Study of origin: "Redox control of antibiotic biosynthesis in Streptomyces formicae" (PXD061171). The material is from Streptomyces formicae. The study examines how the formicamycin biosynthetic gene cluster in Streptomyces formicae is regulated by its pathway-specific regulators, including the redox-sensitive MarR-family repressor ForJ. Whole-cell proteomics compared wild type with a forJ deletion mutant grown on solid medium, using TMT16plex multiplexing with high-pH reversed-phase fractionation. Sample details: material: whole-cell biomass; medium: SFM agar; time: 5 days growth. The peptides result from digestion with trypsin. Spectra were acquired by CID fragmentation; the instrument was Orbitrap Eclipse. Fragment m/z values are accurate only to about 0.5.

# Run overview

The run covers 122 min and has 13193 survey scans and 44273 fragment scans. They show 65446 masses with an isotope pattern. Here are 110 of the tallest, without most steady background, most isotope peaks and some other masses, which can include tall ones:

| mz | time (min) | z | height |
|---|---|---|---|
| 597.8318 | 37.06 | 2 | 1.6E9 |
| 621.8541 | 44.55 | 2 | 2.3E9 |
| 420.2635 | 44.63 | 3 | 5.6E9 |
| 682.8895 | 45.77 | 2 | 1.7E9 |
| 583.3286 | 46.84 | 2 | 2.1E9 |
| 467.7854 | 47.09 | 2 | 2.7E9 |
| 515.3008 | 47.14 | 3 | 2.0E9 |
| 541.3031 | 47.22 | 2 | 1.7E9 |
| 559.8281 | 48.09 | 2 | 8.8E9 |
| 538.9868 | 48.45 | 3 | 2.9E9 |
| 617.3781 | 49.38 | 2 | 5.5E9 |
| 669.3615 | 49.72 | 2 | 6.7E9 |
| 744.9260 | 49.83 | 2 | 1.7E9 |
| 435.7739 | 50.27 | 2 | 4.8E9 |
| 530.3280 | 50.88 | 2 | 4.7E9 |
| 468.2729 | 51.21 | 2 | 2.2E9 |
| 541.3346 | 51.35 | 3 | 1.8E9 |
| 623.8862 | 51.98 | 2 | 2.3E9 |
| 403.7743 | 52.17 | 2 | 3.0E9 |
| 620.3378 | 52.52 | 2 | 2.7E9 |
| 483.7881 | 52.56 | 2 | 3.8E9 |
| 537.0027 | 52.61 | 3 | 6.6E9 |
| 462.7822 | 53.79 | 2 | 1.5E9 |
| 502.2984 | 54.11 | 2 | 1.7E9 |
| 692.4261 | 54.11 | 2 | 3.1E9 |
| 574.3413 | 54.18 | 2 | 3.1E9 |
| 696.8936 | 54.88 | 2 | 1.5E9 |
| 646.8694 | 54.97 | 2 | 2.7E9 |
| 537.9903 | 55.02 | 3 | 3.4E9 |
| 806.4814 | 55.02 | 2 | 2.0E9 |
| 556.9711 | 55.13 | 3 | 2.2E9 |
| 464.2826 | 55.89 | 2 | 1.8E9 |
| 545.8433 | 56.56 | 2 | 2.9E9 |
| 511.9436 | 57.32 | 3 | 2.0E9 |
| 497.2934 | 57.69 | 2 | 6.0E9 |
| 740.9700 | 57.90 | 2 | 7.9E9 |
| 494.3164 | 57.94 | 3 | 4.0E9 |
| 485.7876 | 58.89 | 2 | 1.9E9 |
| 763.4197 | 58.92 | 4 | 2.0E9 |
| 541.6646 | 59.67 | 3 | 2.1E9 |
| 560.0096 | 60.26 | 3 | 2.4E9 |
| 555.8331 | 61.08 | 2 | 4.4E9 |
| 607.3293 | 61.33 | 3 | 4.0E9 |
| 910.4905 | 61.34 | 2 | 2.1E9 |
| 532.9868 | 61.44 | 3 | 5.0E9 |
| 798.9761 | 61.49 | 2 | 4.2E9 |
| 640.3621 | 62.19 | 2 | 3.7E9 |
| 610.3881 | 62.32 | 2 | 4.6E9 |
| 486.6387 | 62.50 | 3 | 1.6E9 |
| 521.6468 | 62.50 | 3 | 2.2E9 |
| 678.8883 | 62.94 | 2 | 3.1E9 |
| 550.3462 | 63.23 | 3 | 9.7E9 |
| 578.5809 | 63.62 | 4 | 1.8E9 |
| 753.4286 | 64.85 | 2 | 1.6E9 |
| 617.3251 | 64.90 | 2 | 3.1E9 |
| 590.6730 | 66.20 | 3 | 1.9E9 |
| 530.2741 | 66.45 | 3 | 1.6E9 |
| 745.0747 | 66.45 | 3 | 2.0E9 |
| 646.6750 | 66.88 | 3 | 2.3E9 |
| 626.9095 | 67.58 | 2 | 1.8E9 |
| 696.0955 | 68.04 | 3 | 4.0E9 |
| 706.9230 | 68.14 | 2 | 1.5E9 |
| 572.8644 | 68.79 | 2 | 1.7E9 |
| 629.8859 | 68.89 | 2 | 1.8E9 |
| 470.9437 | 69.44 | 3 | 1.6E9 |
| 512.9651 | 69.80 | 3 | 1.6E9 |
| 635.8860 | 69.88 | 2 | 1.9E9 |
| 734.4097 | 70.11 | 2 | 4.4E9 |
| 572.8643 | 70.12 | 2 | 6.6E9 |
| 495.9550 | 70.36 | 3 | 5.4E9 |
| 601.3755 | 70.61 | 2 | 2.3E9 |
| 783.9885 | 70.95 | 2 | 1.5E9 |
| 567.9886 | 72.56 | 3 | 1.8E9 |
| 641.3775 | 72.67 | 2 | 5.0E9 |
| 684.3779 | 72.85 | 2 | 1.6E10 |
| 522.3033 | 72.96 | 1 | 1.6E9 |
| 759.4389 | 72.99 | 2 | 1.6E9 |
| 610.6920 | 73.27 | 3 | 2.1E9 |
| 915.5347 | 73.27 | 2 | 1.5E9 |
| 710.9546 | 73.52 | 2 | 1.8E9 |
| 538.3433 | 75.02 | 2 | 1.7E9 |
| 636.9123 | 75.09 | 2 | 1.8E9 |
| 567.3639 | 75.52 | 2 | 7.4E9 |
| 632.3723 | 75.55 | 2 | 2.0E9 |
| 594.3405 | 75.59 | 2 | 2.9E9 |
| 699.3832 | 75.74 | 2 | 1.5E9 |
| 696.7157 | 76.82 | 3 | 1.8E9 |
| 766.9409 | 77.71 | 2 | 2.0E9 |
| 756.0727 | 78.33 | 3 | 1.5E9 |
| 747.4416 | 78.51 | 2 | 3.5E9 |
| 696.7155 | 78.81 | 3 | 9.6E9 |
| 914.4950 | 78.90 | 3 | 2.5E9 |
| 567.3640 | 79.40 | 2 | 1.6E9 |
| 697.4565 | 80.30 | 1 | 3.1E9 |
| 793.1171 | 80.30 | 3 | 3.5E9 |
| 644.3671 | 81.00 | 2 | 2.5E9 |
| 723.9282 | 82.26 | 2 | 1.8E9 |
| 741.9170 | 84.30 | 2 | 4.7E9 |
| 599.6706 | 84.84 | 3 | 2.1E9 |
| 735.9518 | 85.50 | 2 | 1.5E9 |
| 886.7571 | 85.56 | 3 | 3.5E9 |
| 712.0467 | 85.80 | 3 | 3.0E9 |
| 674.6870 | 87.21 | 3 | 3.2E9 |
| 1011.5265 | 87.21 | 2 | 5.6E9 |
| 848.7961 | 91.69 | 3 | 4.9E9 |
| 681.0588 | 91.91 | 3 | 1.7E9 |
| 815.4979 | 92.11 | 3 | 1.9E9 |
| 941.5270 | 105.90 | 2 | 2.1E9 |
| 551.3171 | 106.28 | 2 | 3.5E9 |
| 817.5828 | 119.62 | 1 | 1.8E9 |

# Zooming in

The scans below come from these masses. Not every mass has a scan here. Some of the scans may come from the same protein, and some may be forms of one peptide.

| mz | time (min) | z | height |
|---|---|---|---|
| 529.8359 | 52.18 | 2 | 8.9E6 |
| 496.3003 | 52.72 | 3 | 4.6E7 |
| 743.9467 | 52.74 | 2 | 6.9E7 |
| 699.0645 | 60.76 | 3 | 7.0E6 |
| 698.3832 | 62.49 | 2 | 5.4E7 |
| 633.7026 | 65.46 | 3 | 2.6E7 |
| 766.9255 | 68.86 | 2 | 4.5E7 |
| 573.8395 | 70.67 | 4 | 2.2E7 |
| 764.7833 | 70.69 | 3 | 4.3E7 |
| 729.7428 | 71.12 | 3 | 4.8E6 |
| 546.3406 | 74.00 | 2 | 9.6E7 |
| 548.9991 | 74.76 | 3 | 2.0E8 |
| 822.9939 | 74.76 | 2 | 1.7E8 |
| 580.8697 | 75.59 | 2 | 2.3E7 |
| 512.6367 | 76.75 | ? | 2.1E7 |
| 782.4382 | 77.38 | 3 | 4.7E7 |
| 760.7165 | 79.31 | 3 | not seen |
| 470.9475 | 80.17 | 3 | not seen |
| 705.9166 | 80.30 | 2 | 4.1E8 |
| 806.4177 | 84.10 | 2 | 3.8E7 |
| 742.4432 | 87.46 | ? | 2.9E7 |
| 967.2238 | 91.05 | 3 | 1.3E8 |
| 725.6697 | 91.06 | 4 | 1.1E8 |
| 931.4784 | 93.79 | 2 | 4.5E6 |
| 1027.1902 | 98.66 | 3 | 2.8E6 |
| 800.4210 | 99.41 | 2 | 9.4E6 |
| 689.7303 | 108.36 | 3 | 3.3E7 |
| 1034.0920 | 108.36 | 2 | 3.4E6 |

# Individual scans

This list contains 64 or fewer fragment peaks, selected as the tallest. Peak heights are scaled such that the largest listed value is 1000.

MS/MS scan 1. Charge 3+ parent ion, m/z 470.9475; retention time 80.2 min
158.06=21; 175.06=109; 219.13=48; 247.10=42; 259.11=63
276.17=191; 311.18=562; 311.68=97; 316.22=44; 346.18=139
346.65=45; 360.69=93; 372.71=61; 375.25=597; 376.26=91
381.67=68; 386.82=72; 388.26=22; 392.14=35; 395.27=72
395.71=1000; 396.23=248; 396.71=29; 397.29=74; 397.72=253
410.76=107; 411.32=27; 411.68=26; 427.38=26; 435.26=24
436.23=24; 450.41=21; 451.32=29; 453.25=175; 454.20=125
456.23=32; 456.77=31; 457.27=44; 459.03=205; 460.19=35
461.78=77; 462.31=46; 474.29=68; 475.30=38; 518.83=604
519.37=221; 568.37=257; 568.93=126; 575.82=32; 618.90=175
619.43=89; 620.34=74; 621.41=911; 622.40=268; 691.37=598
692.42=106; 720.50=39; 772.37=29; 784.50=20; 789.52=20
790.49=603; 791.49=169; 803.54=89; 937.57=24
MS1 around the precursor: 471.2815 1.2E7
Peak identities: y1 175.06; y2 276.17; y3 375.25; y4 474.29; y5 621.41; y5^2 311.18; y6 720.50; y6^2 360.69; b4 691.37; b4^2 346.18; b5 790.49; b5^2 395.71; b6 937.57; b7^2 518.83; b8^2 568.37; b9^2 618.90; y1-NH3 158.06; y2-NH3 259.11; y4-NH3 457.27; y3 13C 376.26; y5 13C 622.40; b4 13C 692.42
Suggested sequence: [+304.2071]-SIDAVFVVTR
Reliability: 99%
Source protein: Myo-inositol 2-dehydrogenase (KY5_0161c, A0A291Q0G0)

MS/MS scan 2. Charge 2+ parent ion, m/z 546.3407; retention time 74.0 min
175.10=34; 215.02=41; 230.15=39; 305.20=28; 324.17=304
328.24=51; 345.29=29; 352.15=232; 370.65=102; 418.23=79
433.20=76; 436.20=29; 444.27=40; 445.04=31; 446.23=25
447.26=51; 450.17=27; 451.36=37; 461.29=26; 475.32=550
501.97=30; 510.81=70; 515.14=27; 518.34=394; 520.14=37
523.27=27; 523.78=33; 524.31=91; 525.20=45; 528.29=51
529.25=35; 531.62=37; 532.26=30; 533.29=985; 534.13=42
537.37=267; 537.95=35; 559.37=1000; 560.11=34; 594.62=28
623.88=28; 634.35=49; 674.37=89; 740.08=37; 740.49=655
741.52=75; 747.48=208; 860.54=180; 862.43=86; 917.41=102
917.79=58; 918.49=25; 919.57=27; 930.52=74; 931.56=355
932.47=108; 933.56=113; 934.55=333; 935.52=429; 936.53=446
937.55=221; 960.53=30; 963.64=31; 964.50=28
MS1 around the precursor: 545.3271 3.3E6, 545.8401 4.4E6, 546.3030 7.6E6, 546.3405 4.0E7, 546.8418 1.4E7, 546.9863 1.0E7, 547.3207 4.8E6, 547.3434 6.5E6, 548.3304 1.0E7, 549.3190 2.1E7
Peak identities: y1 175.10; y3 345.29; y5 559.37; y6 674.37; b1 418.23; b2 533.29; b3 634.35; b4 747.48; b5 860.54; b6 917.41; y2-NH3 215.02; y3-NH3 328.24; prec-H2O^2 537.37; b2 13C 534.13
Suggested sequence: [+304.2071]-LDTLIGR
Reliability: 80%
Runners-up: [+304.2071]-LDTILGR, probability 15%
These differ only by I and L, which have the same mass.
Source protein: Anhydro-N-acetylmuramic acid kinase (anmK, A0A291QKE1)

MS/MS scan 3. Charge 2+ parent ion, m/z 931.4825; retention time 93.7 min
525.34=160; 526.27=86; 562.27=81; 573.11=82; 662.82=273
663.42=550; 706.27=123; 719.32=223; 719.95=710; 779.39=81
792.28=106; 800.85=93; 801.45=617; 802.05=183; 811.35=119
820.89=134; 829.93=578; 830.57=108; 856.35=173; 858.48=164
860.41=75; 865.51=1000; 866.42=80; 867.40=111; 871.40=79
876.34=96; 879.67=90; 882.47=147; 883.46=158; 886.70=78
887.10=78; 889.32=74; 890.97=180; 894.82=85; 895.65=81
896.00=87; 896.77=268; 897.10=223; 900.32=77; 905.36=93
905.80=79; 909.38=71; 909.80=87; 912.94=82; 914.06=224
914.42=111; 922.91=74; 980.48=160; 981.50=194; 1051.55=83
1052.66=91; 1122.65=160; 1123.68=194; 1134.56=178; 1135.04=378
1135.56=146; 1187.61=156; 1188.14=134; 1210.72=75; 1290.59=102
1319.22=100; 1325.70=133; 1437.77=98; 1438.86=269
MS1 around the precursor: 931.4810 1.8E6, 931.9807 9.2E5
Peak identities: -
Suggested sequence: no peptide assigned

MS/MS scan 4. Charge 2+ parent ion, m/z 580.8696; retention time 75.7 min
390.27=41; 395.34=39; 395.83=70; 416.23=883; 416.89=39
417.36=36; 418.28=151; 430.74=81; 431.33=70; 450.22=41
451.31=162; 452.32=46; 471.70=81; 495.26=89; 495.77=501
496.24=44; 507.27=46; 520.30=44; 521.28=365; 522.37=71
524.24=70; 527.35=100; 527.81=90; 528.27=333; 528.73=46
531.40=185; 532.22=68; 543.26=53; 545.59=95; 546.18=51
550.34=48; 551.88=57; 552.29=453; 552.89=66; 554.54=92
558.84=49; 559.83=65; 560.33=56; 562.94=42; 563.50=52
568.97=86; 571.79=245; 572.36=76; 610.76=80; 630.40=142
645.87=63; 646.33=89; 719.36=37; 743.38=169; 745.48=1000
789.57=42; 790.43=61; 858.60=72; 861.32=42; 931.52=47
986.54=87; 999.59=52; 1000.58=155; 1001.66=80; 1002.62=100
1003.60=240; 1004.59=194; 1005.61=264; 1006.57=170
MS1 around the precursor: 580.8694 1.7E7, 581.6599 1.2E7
Peak identities: y3 416.23; y5 630.40; y6 743.38; b1 418.28; b2 531.40; b3 646.33; b4 745.48; b5 858.60; b6 986.54; a1 390.27; prec-H2O^2 571.79; b2 13C 532.22
Suggested sequence: [+304.2071]-ILDVLQR
Reliability: 95%
Source protein: Leucine-responsive regulatory protein, regulator for leucine (Or lrp) regulon and high-affinity branched-chain amino acid transport system (KY5_0429, A0A291Q1R0)

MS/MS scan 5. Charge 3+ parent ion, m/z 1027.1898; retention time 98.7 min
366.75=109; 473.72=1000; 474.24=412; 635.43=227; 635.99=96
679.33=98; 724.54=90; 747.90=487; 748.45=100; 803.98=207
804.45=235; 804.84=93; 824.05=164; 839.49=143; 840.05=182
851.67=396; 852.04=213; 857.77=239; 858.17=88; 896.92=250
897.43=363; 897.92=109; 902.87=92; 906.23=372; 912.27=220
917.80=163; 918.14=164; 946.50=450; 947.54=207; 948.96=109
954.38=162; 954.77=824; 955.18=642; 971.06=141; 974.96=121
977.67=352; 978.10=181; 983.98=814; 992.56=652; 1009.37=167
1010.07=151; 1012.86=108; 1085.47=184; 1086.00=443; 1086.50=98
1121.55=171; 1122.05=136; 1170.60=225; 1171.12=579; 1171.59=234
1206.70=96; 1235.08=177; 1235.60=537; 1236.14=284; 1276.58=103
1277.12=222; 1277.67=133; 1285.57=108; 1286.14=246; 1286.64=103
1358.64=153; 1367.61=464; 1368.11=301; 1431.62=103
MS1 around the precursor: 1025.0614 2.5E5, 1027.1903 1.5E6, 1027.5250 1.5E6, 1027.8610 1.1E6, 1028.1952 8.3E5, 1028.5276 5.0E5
Peak identities: y16^2 906.23; b4^2 366.75; b6 946.50; b6^2 473.72; b9^2 635.43; b12^2 804.45; b14^2 897.43; b17^2 1086.00; b18^2 1121.55; b19^2 1170.60; b20^2 1235.60; b20^3 824.05; b21^2 1286.14; b21^3 857.77; b22^2 1367.61; b23^2 1431.62; b23^3 954.77; b18^3 or b11^2 747.90; y7 or b13^2 839.49; b6 13C 947.54
Suggested sequence: [+304.2071]-GRVDVDPLISHIADFDDAVETYQSL
Reliability: 99%
Source protein: Myo-inositol 2-dehydrogenase (KY5_0161c, A0A291Q0G0)

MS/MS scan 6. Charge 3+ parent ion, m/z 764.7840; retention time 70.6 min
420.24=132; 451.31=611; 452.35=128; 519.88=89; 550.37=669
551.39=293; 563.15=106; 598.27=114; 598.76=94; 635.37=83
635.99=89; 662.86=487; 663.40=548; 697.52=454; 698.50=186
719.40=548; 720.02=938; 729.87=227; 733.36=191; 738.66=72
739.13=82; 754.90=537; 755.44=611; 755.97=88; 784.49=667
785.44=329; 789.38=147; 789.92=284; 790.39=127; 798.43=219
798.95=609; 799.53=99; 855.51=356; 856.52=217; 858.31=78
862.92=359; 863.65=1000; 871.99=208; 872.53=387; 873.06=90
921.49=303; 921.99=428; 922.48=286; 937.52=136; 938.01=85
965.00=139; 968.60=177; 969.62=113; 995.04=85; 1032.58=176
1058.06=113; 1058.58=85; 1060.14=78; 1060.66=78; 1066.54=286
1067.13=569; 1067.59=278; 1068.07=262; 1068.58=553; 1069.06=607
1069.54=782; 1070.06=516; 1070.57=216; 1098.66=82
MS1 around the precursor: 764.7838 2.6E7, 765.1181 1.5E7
Peak identities: y1 451.31; y2 550.37; y3 697.52; y4 784.49; y5 855.51; y6 968.60; y12^2 937.52; b1 420.24; b6^2 598.27; b7^2 662.86; b8^2 719.40; b9^2 754.90; b10^2 798.43; b11^2 871.99; b12^2 921.99; y1 13C 452.35; y2 13C 551.39; y3 13C 698.50; y4 13C 785.44; y5 13C 856.52; y6 13C 969.62
Suggested sequence: [+304.2071]-DK[+304.2071]GQSAELASFVK[+304.2071]
Reliability: 99%
Source protein: Myo-inositol 2-dehydrogenase (KY5_0161c, A0A291Q0G0)

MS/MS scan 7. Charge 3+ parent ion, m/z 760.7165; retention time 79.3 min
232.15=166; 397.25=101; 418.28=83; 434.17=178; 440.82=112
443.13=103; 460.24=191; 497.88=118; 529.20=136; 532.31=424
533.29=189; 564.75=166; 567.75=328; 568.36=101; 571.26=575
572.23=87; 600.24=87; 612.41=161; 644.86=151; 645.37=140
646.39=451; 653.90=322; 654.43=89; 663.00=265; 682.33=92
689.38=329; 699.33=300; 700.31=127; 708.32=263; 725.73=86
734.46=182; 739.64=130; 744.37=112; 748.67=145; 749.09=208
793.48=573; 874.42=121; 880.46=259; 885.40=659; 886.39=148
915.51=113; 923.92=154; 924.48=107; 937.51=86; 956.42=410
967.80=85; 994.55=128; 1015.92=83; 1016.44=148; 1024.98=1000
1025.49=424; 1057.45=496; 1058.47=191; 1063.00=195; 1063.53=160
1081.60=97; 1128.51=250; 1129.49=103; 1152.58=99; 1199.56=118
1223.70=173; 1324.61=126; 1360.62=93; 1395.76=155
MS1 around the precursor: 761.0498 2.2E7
Peak identities: y2 232.15; y4 434.17; y5 571.26; y6 699.33; y7 885.40; y8 956.42; y9 1057.45; y9^2 529.20; y10 1128.51; y10^2 564.75; y11 1199.56; y11^2 600.24; y15^2 744.37; y17^2 874.42; b1 418.28; b3 646.39; b4 793.48; b5 880.46; b6 937.51; b7 994.55; b8 1081.60; b9 1152.58; b10 1223.70; b10^2 612.41; b11 1324.61; b11^2 663.00; b12 1395.76; b15^2 923.92; b16^2 967.80; b17^2 1024.98; b8-H2O 1063.53; b9-H2O^2 567.75; b11-H2O^2 653.90; b12-H2O^2 689.38; y5 13C 572.23; y6 13C 700.31; y7 13C 886.39; y9 13C 1058.47; y10 13C 1129.49
Suggested sequence: [+304.2071]-IDLFSGGSAATAWQHSDGR
Reliability: 99%
Source protein: Putative large multi-functional protein (KY5_0679, A0A291Q2I4)

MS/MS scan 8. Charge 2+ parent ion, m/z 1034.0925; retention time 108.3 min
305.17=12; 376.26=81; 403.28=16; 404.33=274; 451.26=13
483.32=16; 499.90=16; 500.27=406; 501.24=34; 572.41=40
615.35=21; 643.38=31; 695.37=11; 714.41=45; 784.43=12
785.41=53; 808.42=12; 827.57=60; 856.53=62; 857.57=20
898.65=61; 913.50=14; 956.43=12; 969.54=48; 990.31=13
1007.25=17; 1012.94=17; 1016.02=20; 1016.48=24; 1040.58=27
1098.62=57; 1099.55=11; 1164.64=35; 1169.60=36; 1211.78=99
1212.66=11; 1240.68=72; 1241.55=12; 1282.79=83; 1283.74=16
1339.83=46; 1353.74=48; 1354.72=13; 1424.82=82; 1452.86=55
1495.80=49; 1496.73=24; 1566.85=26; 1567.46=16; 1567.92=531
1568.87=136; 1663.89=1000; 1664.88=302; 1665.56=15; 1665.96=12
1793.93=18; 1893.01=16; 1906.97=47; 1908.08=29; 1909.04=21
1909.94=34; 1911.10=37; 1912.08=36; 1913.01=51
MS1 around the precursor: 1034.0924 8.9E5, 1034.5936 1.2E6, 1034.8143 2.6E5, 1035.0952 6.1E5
Peak identities: y3 403.28; y4 500.27; y5 615.35; y7 785.41; y8 856.53; y9 969.54; y10 1040.58; y11 1169.60; y12 1240.68; y13 1353.74; y14 1424.82; y15 1495.80; y16 1566.85; y17 1663.89; b1 404.33; b3 572.41; b4 643.38; b5 714.41; b6 827.57; b7 898.65; b9 1098.62; b10 1211.78; b11 1282.79; b12 1339.83; b13 1452.86; b14 1567.92; a1 376.26; y8 13C 857.57; b9 13C 1099.55; b10 13C 1212.66; y12 13C 1241.55; b11 13C 1283.74; y13 13C 1354.72; y15 13C 1496.73; b14 13C 1568.87
Suggested sequence: [+304.2071]-VPAAALAEALAGLDPEVR
Reliability: 99%
Source protein: Histidinol dehydrogenase (hisD, A0A291Q5H6)

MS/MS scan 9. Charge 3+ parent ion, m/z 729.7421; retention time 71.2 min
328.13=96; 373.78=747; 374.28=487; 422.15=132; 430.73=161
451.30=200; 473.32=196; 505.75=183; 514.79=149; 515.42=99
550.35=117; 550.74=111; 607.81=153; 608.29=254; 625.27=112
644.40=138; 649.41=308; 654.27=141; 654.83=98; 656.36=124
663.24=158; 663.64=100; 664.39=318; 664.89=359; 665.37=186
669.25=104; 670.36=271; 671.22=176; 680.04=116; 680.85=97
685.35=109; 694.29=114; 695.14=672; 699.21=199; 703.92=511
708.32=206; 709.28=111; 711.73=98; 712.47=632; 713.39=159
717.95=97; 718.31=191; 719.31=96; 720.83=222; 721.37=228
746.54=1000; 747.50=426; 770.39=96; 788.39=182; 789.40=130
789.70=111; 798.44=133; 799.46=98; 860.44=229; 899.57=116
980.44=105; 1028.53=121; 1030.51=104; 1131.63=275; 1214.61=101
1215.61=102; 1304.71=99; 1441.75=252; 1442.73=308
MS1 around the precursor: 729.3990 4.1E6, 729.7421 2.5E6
Peak identities: y1 451.30; y3 649.41; y4 746.54; y4^2 373.78; y5 860.44; y5^2 430.73; y10^2 695.14; b4 685.35; b5 798.44; b6 899.57; b7 1028.53; b7^2 514.79; b8^2 550.35; b9 1214.61; b9^2 608.29; b10^2 664.39; b11 1441.75; b11^2 721.37; b7-H2O^2 505.75; b11-H2O^2 712.47; b12^2 or a5 770.39; y4 13C 747.50
Suggested sequence: [+304.2071]-GPPELTEADLNPPTK[+304.2071]
Reliability: 99%
Source protein: Cytochrome d ubiquinol oxidase subunit I (KY5_4003c, A0A291QBD9)

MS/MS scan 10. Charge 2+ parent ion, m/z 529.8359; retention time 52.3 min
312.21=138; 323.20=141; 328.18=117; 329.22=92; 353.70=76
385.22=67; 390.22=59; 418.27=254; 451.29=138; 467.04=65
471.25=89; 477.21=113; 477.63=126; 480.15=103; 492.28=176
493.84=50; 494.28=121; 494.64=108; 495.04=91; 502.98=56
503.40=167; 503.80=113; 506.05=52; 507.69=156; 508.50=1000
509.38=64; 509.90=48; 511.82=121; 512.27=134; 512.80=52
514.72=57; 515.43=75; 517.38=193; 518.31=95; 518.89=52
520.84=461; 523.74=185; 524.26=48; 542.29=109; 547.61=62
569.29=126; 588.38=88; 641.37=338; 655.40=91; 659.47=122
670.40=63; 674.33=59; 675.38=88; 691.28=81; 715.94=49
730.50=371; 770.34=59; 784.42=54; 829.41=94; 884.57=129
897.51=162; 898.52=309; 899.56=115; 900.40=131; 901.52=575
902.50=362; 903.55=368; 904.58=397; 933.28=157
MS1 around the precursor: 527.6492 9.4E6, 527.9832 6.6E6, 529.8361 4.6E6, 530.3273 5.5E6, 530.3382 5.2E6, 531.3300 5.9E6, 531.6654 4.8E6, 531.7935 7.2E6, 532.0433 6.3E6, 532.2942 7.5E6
Peak identities: y3 329.22; y5 471.25; y6 542.29; y7 641.37; b1 418.27; b2 517.38; b3 588.38; b4 659.47; b5 730.50; b7 884.57; y3-NH3 312.21; y6-H2O 524.26; a1 390.22; prec-H2O^2 520.84
Suggested sequence: [+304.2071]-LVAAAPGR
Reliability: 99%
Source protein: Uncharacterized protein (KY5_1606c, A0A291Q5A4)

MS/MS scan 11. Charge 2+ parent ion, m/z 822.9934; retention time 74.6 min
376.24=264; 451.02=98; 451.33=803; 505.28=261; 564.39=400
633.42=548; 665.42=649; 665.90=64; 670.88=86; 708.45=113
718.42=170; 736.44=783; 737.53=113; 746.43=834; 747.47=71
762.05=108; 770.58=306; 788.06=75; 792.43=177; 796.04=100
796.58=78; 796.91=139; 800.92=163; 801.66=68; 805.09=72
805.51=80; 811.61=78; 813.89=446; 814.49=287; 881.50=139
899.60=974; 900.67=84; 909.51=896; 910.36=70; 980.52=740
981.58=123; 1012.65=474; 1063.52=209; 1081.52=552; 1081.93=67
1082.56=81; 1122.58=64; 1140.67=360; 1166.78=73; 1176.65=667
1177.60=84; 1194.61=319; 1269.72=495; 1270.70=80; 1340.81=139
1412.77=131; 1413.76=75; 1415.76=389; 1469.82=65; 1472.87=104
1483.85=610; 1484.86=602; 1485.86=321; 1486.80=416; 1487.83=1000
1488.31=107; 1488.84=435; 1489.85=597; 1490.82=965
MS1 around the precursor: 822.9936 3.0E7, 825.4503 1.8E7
Peak identities: y1 451.33; y2 564.39; y3 665.42; y4 736.44; y5 899.60; y6 1012.65; y7 1140.67; y8 1269.72; b1 376.24; b2 505.28; b3 633.42; b4 746.43; b5 909.51; b6 980.52; b7 1081.52; b8 1194.61; y7-H2O 1122.58; b7-H2O 1063.52; b8-H2O 1176.65; a8 1166.78; y4-H2O or a4 718.42; y5-H2O or a5 881.50; prec-H2O^2 813.89; y4 13C 737.53; b4 13C 747.47; y5 13C 900.67; b5 13C 910.36; b6 13C 981.58; y8 13C 1270.70
Suggested sequence: [+304.2071]-AEQLYATLK[+304.2071]
Reliability: 99%
Source protein: Peptidyl-prolyl cis-trans isomerase (KY5_4089, A0A291QC88)

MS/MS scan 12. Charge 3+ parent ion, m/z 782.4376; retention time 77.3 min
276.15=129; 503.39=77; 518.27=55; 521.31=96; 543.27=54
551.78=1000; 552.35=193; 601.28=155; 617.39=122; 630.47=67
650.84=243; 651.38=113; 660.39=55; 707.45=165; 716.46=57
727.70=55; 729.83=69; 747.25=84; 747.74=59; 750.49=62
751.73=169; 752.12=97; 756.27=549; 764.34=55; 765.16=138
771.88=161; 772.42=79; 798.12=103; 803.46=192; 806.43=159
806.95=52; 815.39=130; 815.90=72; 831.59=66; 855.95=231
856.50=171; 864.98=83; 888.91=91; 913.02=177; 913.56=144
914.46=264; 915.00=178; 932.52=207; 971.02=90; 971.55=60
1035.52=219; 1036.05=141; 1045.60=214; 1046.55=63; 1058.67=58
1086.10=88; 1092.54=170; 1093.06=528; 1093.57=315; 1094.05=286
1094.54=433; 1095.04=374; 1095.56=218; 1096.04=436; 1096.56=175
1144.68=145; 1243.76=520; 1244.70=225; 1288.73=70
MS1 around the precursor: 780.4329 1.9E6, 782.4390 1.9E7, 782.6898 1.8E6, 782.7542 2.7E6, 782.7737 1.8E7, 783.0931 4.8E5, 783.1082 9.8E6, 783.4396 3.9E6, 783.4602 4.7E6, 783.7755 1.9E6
Peak identities: y2 276.15; y4 518.27; y5 617.39; y6 716.46; y7 803.46; y8 932.52; y9 1045.60; y10 1144.68; y11 1243.76; y16^2 913.02; b2 521.31; b7^2 551.78; b8^2 601.28; b9^2 650.84; b10^2 707.45; b11^2 771.88; b12^2 815.39; b13^2 864.98; b14^2 915.00; b16^2 1035.52; b17^2 1086.10; b2-H2O 503.39; b3-NH3 660.39; b12-H2O^2 806.43; b13-H2O^2 855.95; b15^2 or y17^2 971.02; y9 13C 1046.55; y11 13C 1244.70
Suggested sequence: [+304.2071]-TDRPVNDVVIESVVIETR
Reliability: 99%
Source protein: Peptidyl-prolyl cis-trans isomerase (KY5_4089, A0A291QC88)

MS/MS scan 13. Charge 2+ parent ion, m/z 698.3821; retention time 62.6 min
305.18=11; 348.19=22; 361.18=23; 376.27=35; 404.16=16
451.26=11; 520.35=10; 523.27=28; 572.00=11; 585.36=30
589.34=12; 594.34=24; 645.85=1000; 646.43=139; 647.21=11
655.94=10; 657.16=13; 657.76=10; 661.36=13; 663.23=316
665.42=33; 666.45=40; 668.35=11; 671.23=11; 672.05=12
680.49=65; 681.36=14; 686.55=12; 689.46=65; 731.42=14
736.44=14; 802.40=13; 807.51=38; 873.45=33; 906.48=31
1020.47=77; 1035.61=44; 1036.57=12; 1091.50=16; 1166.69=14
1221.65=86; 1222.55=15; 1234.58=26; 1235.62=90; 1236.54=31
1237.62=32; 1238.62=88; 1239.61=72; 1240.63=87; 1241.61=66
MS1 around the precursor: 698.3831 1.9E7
Peak identities: y3 361.18; y9 873.45; y10 1020.47; b1 376.27; b2 523.27; b3 594.34; b4 665.42; b5 736.44; b6 807.51; b7 906.48; b8 1035.61; b10 1221.65; a1 348.19; prec-H2O^2 689.46; b8 13C 1036.57; b10 13C 1222.55
Suggested sequence: [+304.2071]-AFAAAAVEADR
Reliability: 99%
Source protein: Anhydro-N-acetylmuramic acid kinase (anmK, A0A291QKE1)

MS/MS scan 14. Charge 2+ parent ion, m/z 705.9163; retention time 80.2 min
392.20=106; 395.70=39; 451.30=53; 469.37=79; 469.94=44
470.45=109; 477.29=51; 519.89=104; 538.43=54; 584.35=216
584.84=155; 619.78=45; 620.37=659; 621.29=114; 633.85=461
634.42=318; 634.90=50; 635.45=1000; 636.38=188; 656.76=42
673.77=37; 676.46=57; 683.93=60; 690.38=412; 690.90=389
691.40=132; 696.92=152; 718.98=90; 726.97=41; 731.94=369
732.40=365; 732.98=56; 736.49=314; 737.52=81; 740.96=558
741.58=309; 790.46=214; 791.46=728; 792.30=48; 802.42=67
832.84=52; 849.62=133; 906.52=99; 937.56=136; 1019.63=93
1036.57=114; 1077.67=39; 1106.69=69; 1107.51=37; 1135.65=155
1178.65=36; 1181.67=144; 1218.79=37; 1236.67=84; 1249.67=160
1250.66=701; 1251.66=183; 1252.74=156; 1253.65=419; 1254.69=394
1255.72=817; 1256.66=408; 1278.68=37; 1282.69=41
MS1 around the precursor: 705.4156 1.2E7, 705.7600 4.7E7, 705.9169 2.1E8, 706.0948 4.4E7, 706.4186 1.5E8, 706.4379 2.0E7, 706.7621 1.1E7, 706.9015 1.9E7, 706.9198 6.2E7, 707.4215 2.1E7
The same neutral mass as scan 1, at another charge and at about the same time. Shared peaks include that scan's b4, b5 and b6.
Peak identities: y7 791.46; y8 906.52; y9 1019.63; b1 392.20; b3 620.37; b4 691.40; b5 790.46; b6 937.56; b7 1036.57; b8 1135.65; b9 1236.67; b9-H2O 1218.79; a2 477.29; prec-H2O^2 696.92; y7 13C 792.30
Suggested sequence: [+304.2071]-SIDAVFVVTR
Reliability: 99%
Source protein: Myo-inositol 2-dehydrogenase (KY5_0161c, A0A291Q0G0)

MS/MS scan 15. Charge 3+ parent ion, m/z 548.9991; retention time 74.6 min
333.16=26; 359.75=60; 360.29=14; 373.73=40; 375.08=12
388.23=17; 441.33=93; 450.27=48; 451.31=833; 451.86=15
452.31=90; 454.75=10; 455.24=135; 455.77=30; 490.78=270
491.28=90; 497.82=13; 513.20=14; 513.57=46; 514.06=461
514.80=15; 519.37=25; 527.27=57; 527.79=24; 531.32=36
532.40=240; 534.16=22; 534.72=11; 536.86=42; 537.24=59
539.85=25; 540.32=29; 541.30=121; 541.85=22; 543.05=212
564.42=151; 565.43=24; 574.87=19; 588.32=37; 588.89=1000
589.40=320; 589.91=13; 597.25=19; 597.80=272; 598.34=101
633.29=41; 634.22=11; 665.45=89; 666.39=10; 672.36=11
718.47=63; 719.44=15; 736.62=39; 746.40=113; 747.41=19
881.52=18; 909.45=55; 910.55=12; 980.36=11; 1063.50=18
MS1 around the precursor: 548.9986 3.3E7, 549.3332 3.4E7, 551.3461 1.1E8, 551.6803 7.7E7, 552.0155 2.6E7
Same neutral mass as scan 11, in a different charge state and at about the same time. The peaks in common include that scan's b3, b4, b5, y1, y2, y3 and y4.
Peak identities: y1 451.31; y2 564.42; y3 665.45; y3^2 333.16; y4 736.62; y5^2 450.27; b3 633.29; b4 746.40; b4^2 373.73; b5 909.45; b5^2 455.24; b6^2 490.78; b7^2 541.30; b8^2 597.80; y4-H2O^2 359.75; y5-H2O^2 441.33; b7-H2O^2 532.40; b8-H2O^2 588.89; prec-H2O^3 543.05; y2 13C 565.43; b3 13C 634.22; y3 13C 666.39; b4 13C 747.41; b5 13C 910.55
Suggested sequence: [+304.2071]-AEQLYATLK[+304.2071]
Reliability: 99%
Source protein: Peptidyl-prolyl cis-trans isomerase (KY5_4089, A0A291QC88)

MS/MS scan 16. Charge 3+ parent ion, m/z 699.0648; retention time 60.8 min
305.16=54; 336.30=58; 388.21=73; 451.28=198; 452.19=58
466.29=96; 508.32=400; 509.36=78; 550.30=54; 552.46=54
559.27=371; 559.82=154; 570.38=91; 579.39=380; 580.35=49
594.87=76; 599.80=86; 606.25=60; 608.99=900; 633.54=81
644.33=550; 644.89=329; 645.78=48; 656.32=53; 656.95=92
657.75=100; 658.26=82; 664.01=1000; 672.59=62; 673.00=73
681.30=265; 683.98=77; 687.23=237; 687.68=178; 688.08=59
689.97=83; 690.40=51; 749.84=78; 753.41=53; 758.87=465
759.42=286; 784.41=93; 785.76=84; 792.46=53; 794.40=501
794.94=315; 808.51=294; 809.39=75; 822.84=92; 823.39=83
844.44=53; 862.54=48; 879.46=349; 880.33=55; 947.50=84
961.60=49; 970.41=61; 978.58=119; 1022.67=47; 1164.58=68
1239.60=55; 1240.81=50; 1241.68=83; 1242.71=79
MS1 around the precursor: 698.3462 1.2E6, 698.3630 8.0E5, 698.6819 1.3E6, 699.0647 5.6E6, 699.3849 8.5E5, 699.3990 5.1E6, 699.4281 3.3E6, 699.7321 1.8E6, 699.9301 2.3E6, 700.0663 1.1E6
Peak identities: y1 451.28; y2 508.32; y3 579.39; y5 808.51; y6 879.46; y7 978.58; y9 1164.58; y10^2 656.32; b2 570.38; b3^2 336.30; b4 784.41; b5^2 466.29; b7^2 559.27; b8^2 608.99; b9^2 644.33; b11^2 758.87; b12^2 794.40; y6-NH3 862.54; b7-H2O^2 550.30; b8-H2O^2 599.80; b13^2 or y13-H2O^2 822.84; y1 13C 452.19; y2 13C 509.36; y3 13C 580.35; y5 13C 809.39; y6 13C 880.33
Suggested sequence: [+304.2071]-KHTIFGEVANDAGK[+304.2071]
Reliability: 55%
Runners-up: K[+304.2071]HTIFGEVANDAGK[+304.2071], probability 40%
The peaks do not settle the modification site.
Source protein: Peptidyl-prolyl cis-trans isomerase (KY5_4089, A0A291QC88)

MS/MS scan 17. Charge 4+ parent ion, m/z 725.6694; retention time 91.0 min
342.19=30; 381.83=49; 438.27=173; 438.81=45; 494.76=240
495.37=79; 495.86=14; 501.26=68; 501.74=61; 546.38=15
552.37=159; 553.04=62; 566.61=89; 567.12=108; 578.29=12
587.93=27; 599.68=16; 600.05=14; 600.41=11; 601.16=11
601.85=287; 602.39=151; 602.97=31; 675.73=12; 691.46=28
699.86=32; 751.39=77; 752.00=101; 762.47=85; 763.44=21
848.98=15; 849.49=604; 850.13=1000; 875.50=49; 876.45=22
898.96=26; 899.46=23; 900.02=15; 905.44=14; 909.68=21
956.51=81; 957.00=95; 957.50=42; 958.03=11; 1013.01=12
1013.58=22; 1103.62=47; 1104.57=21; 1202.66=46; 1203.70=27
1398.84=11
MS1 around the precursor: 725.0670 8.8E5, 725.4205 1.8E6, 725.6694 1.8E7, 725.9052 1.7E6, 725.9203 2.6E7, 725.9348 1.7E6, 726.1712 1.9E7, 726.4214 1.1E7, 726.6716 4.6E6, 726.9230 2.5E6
Peak identities: y11^2 751.39; y13^2 849.49; y13^3 567.12; y14^2 898.96; y15^2 957.00; b3 578.29; b4 691.46; b5 762.47; b6 875.50; b6^2 438.27; b7^2 494.76; b8 1103.62; b8^2 552.37; b9 1202.66; b9^2 601.85; b11 1398.84; b11^2 699.86; b5 13C 763.44; b6 13C 876.45; b8 13C 1104.57; b9 13C 1203.70
Suggested sequence: [+304.2071]-SGELALLDVPVPGC[+57.0215]K[+304.2071]PDGVLVR
Reliability: 90%
Source protein: Myo-inositol 2-dehydrogenase (KY5_0161c, A0A291Q0G0)

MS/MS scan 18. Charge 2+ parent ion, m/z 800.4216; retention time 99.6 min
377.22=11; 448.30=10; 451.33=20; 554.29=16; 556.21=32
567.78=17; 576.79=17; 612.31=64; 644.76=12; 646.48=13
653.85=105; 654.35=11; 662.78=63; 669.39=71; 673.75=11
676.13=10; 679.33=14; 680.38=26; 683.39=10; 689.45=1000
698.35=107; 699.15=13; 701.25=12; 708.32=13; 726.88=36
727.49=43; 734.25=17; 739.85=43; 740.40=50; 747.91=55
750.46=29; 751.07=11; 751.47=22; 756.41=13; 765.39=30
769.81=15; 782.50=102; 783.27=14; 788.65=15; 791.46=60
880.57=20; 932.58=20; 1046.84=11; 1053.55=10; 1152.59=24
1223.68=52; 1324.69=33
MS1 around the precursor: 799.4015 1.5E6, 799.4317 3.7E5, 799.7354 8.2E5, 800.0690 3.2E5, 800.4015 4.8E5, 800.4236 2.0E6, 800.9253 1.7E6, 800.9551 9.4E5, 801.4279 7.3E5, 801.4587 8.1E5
Compared with scan 7, this peptide measures about 680.30 Da lighter. The peaks in common include scan 7's b9, b10 and b11.
Peak identities: b9 1152.59; b10 1223.68; b11 1324.69; a4 765.39; prec-H2O^2 791.46
Suggested sequence: [+304.2071]-IDLFSGGSAATAW
Reliability: 85%
Source protein: Putative large multi-functional protein (KY5_0679, A0A291Q2I4)

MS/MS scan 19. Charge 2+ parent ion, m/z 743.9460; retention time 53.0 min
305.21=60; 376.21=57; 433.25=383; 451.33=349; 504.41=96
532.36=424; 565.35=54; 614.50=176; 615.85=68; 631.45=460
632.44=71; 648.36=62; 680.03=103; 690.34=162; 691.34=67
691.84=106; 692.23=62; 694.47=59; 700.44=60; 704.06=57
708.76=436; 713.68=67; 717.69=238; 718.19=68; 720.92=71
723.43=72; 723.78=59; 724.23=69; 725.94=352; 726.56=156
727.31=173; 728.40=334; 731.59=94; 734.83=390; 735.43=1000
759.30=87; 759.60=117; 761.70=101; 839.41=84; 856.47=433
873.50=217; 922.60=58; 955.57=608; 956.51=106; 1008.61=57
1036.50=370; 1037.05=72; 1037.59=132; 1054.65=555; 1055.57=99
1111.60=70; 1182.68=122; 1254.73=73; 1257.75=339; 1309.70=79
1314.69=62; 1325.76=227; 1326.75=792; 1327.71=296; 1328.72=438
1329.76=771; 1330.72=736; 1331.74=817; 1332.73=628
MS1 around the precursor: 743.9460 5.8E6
Peak identities: y1 451.33; y3 728.40; y4 856.47; y5 955.57; y6 1054.65; b1 433.25; b2 532.36; b3 631.45; b4 759.60; b5 873.50; b6 1036.50; y4-NH3 839.41; a2 504.41; a6 1008.61; y2 or b3-NH3 614.50; prec-H2O^2 735.43; b3 13C 632.44; y5 13C 956.51; y6 13C 1055.57
Suggested sequence: [+304.2071]-QVVQNYK[+304.2071]
Reliability: 99%
Source protein: Myo-inositol 2-dehydrogenase (KY5_0161c, A0A291Q0G0)

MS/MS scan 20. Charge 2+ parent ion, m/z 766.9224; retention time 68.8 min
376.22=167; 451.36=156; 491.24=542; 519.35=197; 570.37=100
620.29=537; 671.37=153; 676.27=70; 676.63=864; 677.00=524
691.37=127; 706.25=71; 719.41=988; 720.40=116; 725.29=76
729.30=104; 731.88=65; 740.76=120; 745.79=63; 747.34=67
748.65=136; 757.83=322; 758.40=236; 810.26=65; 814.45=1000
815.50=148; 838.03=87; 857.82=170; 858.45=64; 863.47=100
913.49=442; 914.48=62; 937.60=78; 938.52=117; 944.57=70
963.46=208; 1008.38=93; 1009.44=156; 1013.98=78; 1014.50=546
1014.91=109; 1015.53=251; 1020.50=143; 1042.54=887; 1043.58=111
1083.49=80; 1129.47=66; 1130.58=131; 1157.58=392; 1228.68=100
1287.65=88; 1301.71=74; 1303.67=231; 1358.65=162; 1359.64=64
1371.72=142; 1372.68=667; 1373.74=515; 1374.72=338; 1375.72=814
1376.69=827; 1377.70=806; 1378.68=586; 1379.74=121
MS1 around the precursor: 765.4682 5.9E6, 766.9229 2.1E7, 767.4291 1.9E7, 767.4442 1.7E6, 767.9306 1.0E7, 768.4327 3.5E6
Peak identities: y6 570.37; y8 814.45; y9 913.49; y10 1042.54; y11 1157.58; b1 376.22; b2 491.24; b3 620.29; b4 719.41; b6 963.46; b7 1020.50; b10 1287.65; b11 1358.65; a4 691.37; prec-H2O^2 757.83; b4 13C 720.40; y8 13C 815.50; y9 13C 914.48; y10 13C 1043.58; b11 13C 1359.64
Suggested sequence: [+304.2071]-ADEVPFGPAVAR
Reliability: 99%
Source protein: TIM barrel protein (J4032_30665, A0ABY3WXL3)

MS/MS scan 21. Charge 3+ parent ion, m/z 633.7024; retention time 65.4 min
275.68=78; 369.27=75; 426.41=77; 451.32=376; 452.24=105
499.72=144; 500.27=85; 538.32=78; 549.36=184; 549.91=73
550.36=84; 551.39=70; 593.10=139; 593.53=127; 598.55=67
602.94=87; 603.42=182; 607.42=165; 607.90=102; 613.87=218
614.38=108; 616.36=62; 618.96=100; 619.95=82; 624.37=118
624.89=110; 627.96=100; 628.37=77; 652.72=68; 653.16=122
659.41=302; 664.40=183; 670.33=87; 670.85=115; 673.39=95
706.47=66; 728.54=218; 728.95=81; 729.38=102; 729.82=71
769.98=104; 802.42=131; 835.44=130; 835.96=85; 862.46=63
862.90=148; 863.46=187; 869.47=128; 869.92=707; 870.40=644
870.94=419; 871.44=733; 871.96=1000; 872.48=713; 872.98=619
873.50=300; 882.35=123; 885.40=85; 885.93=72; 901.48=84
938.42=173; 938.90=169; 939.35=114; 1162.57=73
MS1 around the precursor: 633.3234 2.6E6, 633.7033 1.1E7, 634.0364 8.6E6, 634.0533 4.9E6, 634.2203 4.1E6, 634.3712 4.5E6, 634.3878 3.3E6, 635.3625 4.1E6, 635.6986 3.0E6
Peak identities: y6 673.39; y7 802.42; y8 901.48; y8^2 451.32; y10 1162.57; b1^2 369.27; b2^2 426.41; b3^2 499.72; b4^2 549.36; b5^2 613.87; b6^2 670.85; b8^2 769.98; b10^2 863.46; prec-H2O^3 627.96
Suggested sequence: [+304.2071]-K[+304.2071]NFVELAQGER
Reliability: 90%
Source protein: Peptidyl-prolyl cis-trans isomerase (KY5_4089, A0A291QC88)

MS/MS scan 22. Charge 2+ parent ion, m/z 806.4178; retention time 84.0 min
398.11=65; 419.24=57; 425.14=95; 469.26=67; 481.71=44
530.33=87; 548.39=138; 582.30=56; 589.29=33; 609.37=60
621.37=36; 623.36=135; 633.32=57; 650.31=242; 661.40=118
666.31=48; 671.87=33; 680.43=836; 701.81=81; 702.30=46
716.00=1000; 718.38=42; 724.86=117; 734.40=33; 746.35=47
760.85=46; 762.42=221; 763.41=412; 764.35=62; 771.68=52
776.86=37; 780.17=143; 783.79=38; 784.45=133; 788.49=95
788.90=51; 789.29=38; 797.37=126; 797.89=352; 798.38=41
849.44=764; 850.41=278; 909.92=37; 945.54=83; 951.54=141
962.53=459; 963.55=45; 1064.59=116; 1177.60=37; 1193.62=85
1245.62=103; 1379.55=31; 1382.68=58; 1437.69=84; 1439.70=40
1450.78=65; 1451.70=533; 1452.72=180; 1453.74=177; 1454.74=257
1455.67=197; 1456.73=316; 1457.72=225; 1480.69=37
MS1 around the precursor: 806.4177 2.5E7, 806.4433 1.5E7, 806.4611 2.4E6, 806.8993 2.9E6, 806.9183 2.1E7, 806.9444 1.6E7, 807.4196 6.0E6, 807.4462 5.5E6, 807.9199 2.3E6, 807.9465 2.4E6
Peak identities: y5 650.31; y6 763.41; b2 621.37; b3 734.40; b4 849.44; b5 962.53; b6^2 530.33; b7 1245.62; b7^2 623.36; b8^2 680.43; b9^2 716.00; y5-NH3 633.32; y6-NH3 746.35; b5-NH3 945.54; prec-H2O^2 797.89; y6 13C 764.35; b4 13C 850.41; b5 13C 963.55
Suggested sequence: [+304.2071]-C[+57.0215]RLDLPWNAY
Reliability: 99%
Source protein: Myo-inositol 2-dehydrogenase (KY5_0161c, A0A291Q0G0)

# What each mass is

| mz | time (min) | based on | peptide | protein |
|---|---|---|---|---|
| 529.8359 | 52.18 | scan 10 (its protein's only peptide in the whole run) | [+304.2071]-LVAAAPGR | Uncharacterized protein (A0A291Q5A4) (rests on one peptide) |
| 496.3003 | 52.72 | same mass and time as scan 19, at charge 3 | [+304.2071]-QVVQNYK[+304.2071] | Myo-inositol 2-dehydrogenase (A0A291Q0G0) |
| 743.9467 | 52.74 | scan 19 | [+304.2071]-QVVQNYK[+304.2071] | Myo-inositol 2-dehydrogenase (A0A291Q0G0) |
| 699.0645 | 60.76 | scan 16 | [+304.2071]-KHTIFGEVANDAGK[+304.2071] (site uncertain) | Peptidyl-prolyl cis-trans isomerase (A0A291QC88) |
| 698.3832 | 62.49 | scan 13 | [+304.2071]-AFAAAAVEADR | anmK |
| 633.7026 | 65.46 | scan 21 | [+304.2071]-K[+304.2071]NFVELAQGER | Peptidyl-prolyl cis-trans isomerase (A0A291QC88) |
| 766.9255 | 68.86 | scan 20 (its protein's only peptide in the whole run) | [+304.2071]-ADEVPFGPAVAR | TIM barrel protein (A0ABY3WXL3) (rests on one peptide) |
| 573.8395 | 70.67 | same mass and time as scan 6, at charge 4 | [+304.2071]-DK[+304.2071]GQSAELASFVK[+304.2071] | Myo-inositol 2-dehydrogenase (A0A291Q0G0) |
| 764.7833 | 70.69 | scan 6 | [+304.2071]-DK[+304.2071]GQSAELASFVK[+304.2071] | Myo-inositol 2-dehydrogenase (A0A291Q0G0) |
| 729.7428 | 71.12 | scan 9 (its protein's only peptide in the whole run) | [+304.2071]-GPPELTEADLNPPTK[+304.2071] | Cytochrome d ubiquinol oxidase subunit I (A0A291QBD9) (rests on one peptide) |
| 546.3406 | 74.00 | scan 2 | [+304.2071]-LDTLIGR (I or L uncertain) | anmK |
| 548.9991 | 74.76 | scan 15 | [+304.2071]-AEQLYATLK[+304.2071] | Peptidyl-prolyl cis-trans isomerase (A0A291QC88) |
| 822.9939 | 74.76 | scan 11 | [+304.2071]-AEQLYATLK[+304.2071] | Peptidyl-prolyl cis-trans isomerase (A0A291QC88) |
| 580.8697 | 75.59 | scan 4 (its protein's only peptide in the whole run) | [+304.2071]-ILDVLQR | Leucine-responsive regulatory protein, regulator for leucine (Or lrp) regulon and high-affinity branched-chain amino acid transport system (A0A291Q1R0) (rests on one peptide) |
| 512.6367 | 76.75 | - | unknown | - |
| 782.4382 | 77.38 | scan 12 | [+304.2071]-TDRPVNDVVIESVVIETR | Peptidyl-prolyl cis-trans isomerase (A0A291QC88) |
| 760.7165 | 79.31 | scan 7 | [+304.2071]-IDLFSGGSAATAWQHSDGR | Putative large multi-functional protein (A0A291Q2I4) |
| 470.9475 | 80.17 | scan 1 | [+304.2071]-SIDAVFVVTR | Myo-inositol 2-dehydrogenase (A0A291Q0G0) |
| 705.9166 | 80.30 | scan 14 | [+304.2071]-SIDAVFVVTR | Myo-inositol 2-dehydrogenase (A0A291Q0G0) |
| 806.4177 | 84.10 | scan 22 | [+304.2071]-C[+57.0215]RLDLPWNAY | Myo-inositol 2-dehydrogenase (A0A291Q0G0) |
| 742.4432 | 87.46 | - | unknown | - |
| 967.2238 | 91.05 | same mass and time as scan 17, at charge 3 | [+304.2071]-SGELALLDVPVPGC[+57.0215]K[+304.2071]PDGVLVR | Myo-inositol 2-dehydrogenase (A0A291Q0G0) |
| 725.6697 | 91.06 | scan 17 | [+304.2071]-SGELALLDVPVPGC[+57.0215]K[+304.2071]PDGVLVR | Myo-inositol 2-dehydrogenase (A0A291Q0G0) |
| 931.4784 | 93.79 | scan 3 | unknown | - |
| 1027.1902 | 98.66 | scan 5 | [+304.2071]-GRVDVDPLISHIADFDDAVETYQSL | Myo-inositol 2-dehydrogenase (A0A291Q0G0) |
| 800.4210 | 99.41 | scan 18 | [+304.2071]-IDLFSGGSAATAW | Putative large multi-functional protein (A0A291Q2I4) |
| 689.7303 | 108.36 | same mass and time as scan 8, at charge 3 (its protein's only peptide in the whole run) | [+304.2071]-VPAAALAEALAGLDPEVR | hisD (rests on one peptide) |
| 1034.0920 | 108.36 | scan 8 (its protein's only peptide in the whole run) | [+304.2071]-VPAAALAEALAGLDPEVR | hisD (rests on one peptide) |

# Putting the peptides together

- Scans 1, 5, 6, 14, 17, 19 and 22: 6 peptides of Myo-inositol 2-dehydrogenase (KY5_0161c, A0A291Q0G0). These scans cover residues 3-31, 273-282, 334-358, 470-479 and 675-687 of its 728 residues.
- Scans 2 and 13: 2 peptides of Anhydro-N-acetylmuramic acid kinase (anmK, A0A291QKE1). These scans cover residues 66-83 of its 389 residues.
- Scans 7 and 18: 2 peptides of Putative large multi-functional protein (KY5_0679, A0A291Q2I4). These scans cover residues 799-817 of its 993 residues.
- Scans 11, 12, 15, 16 and 21: 4 peptides of Peptidyl-prolyl cis-trans isomerase (KY5_4089, A0A291QC88). These scans cover residues 2-10, 30-40, 130-143 and 158-175 of its 177 residues.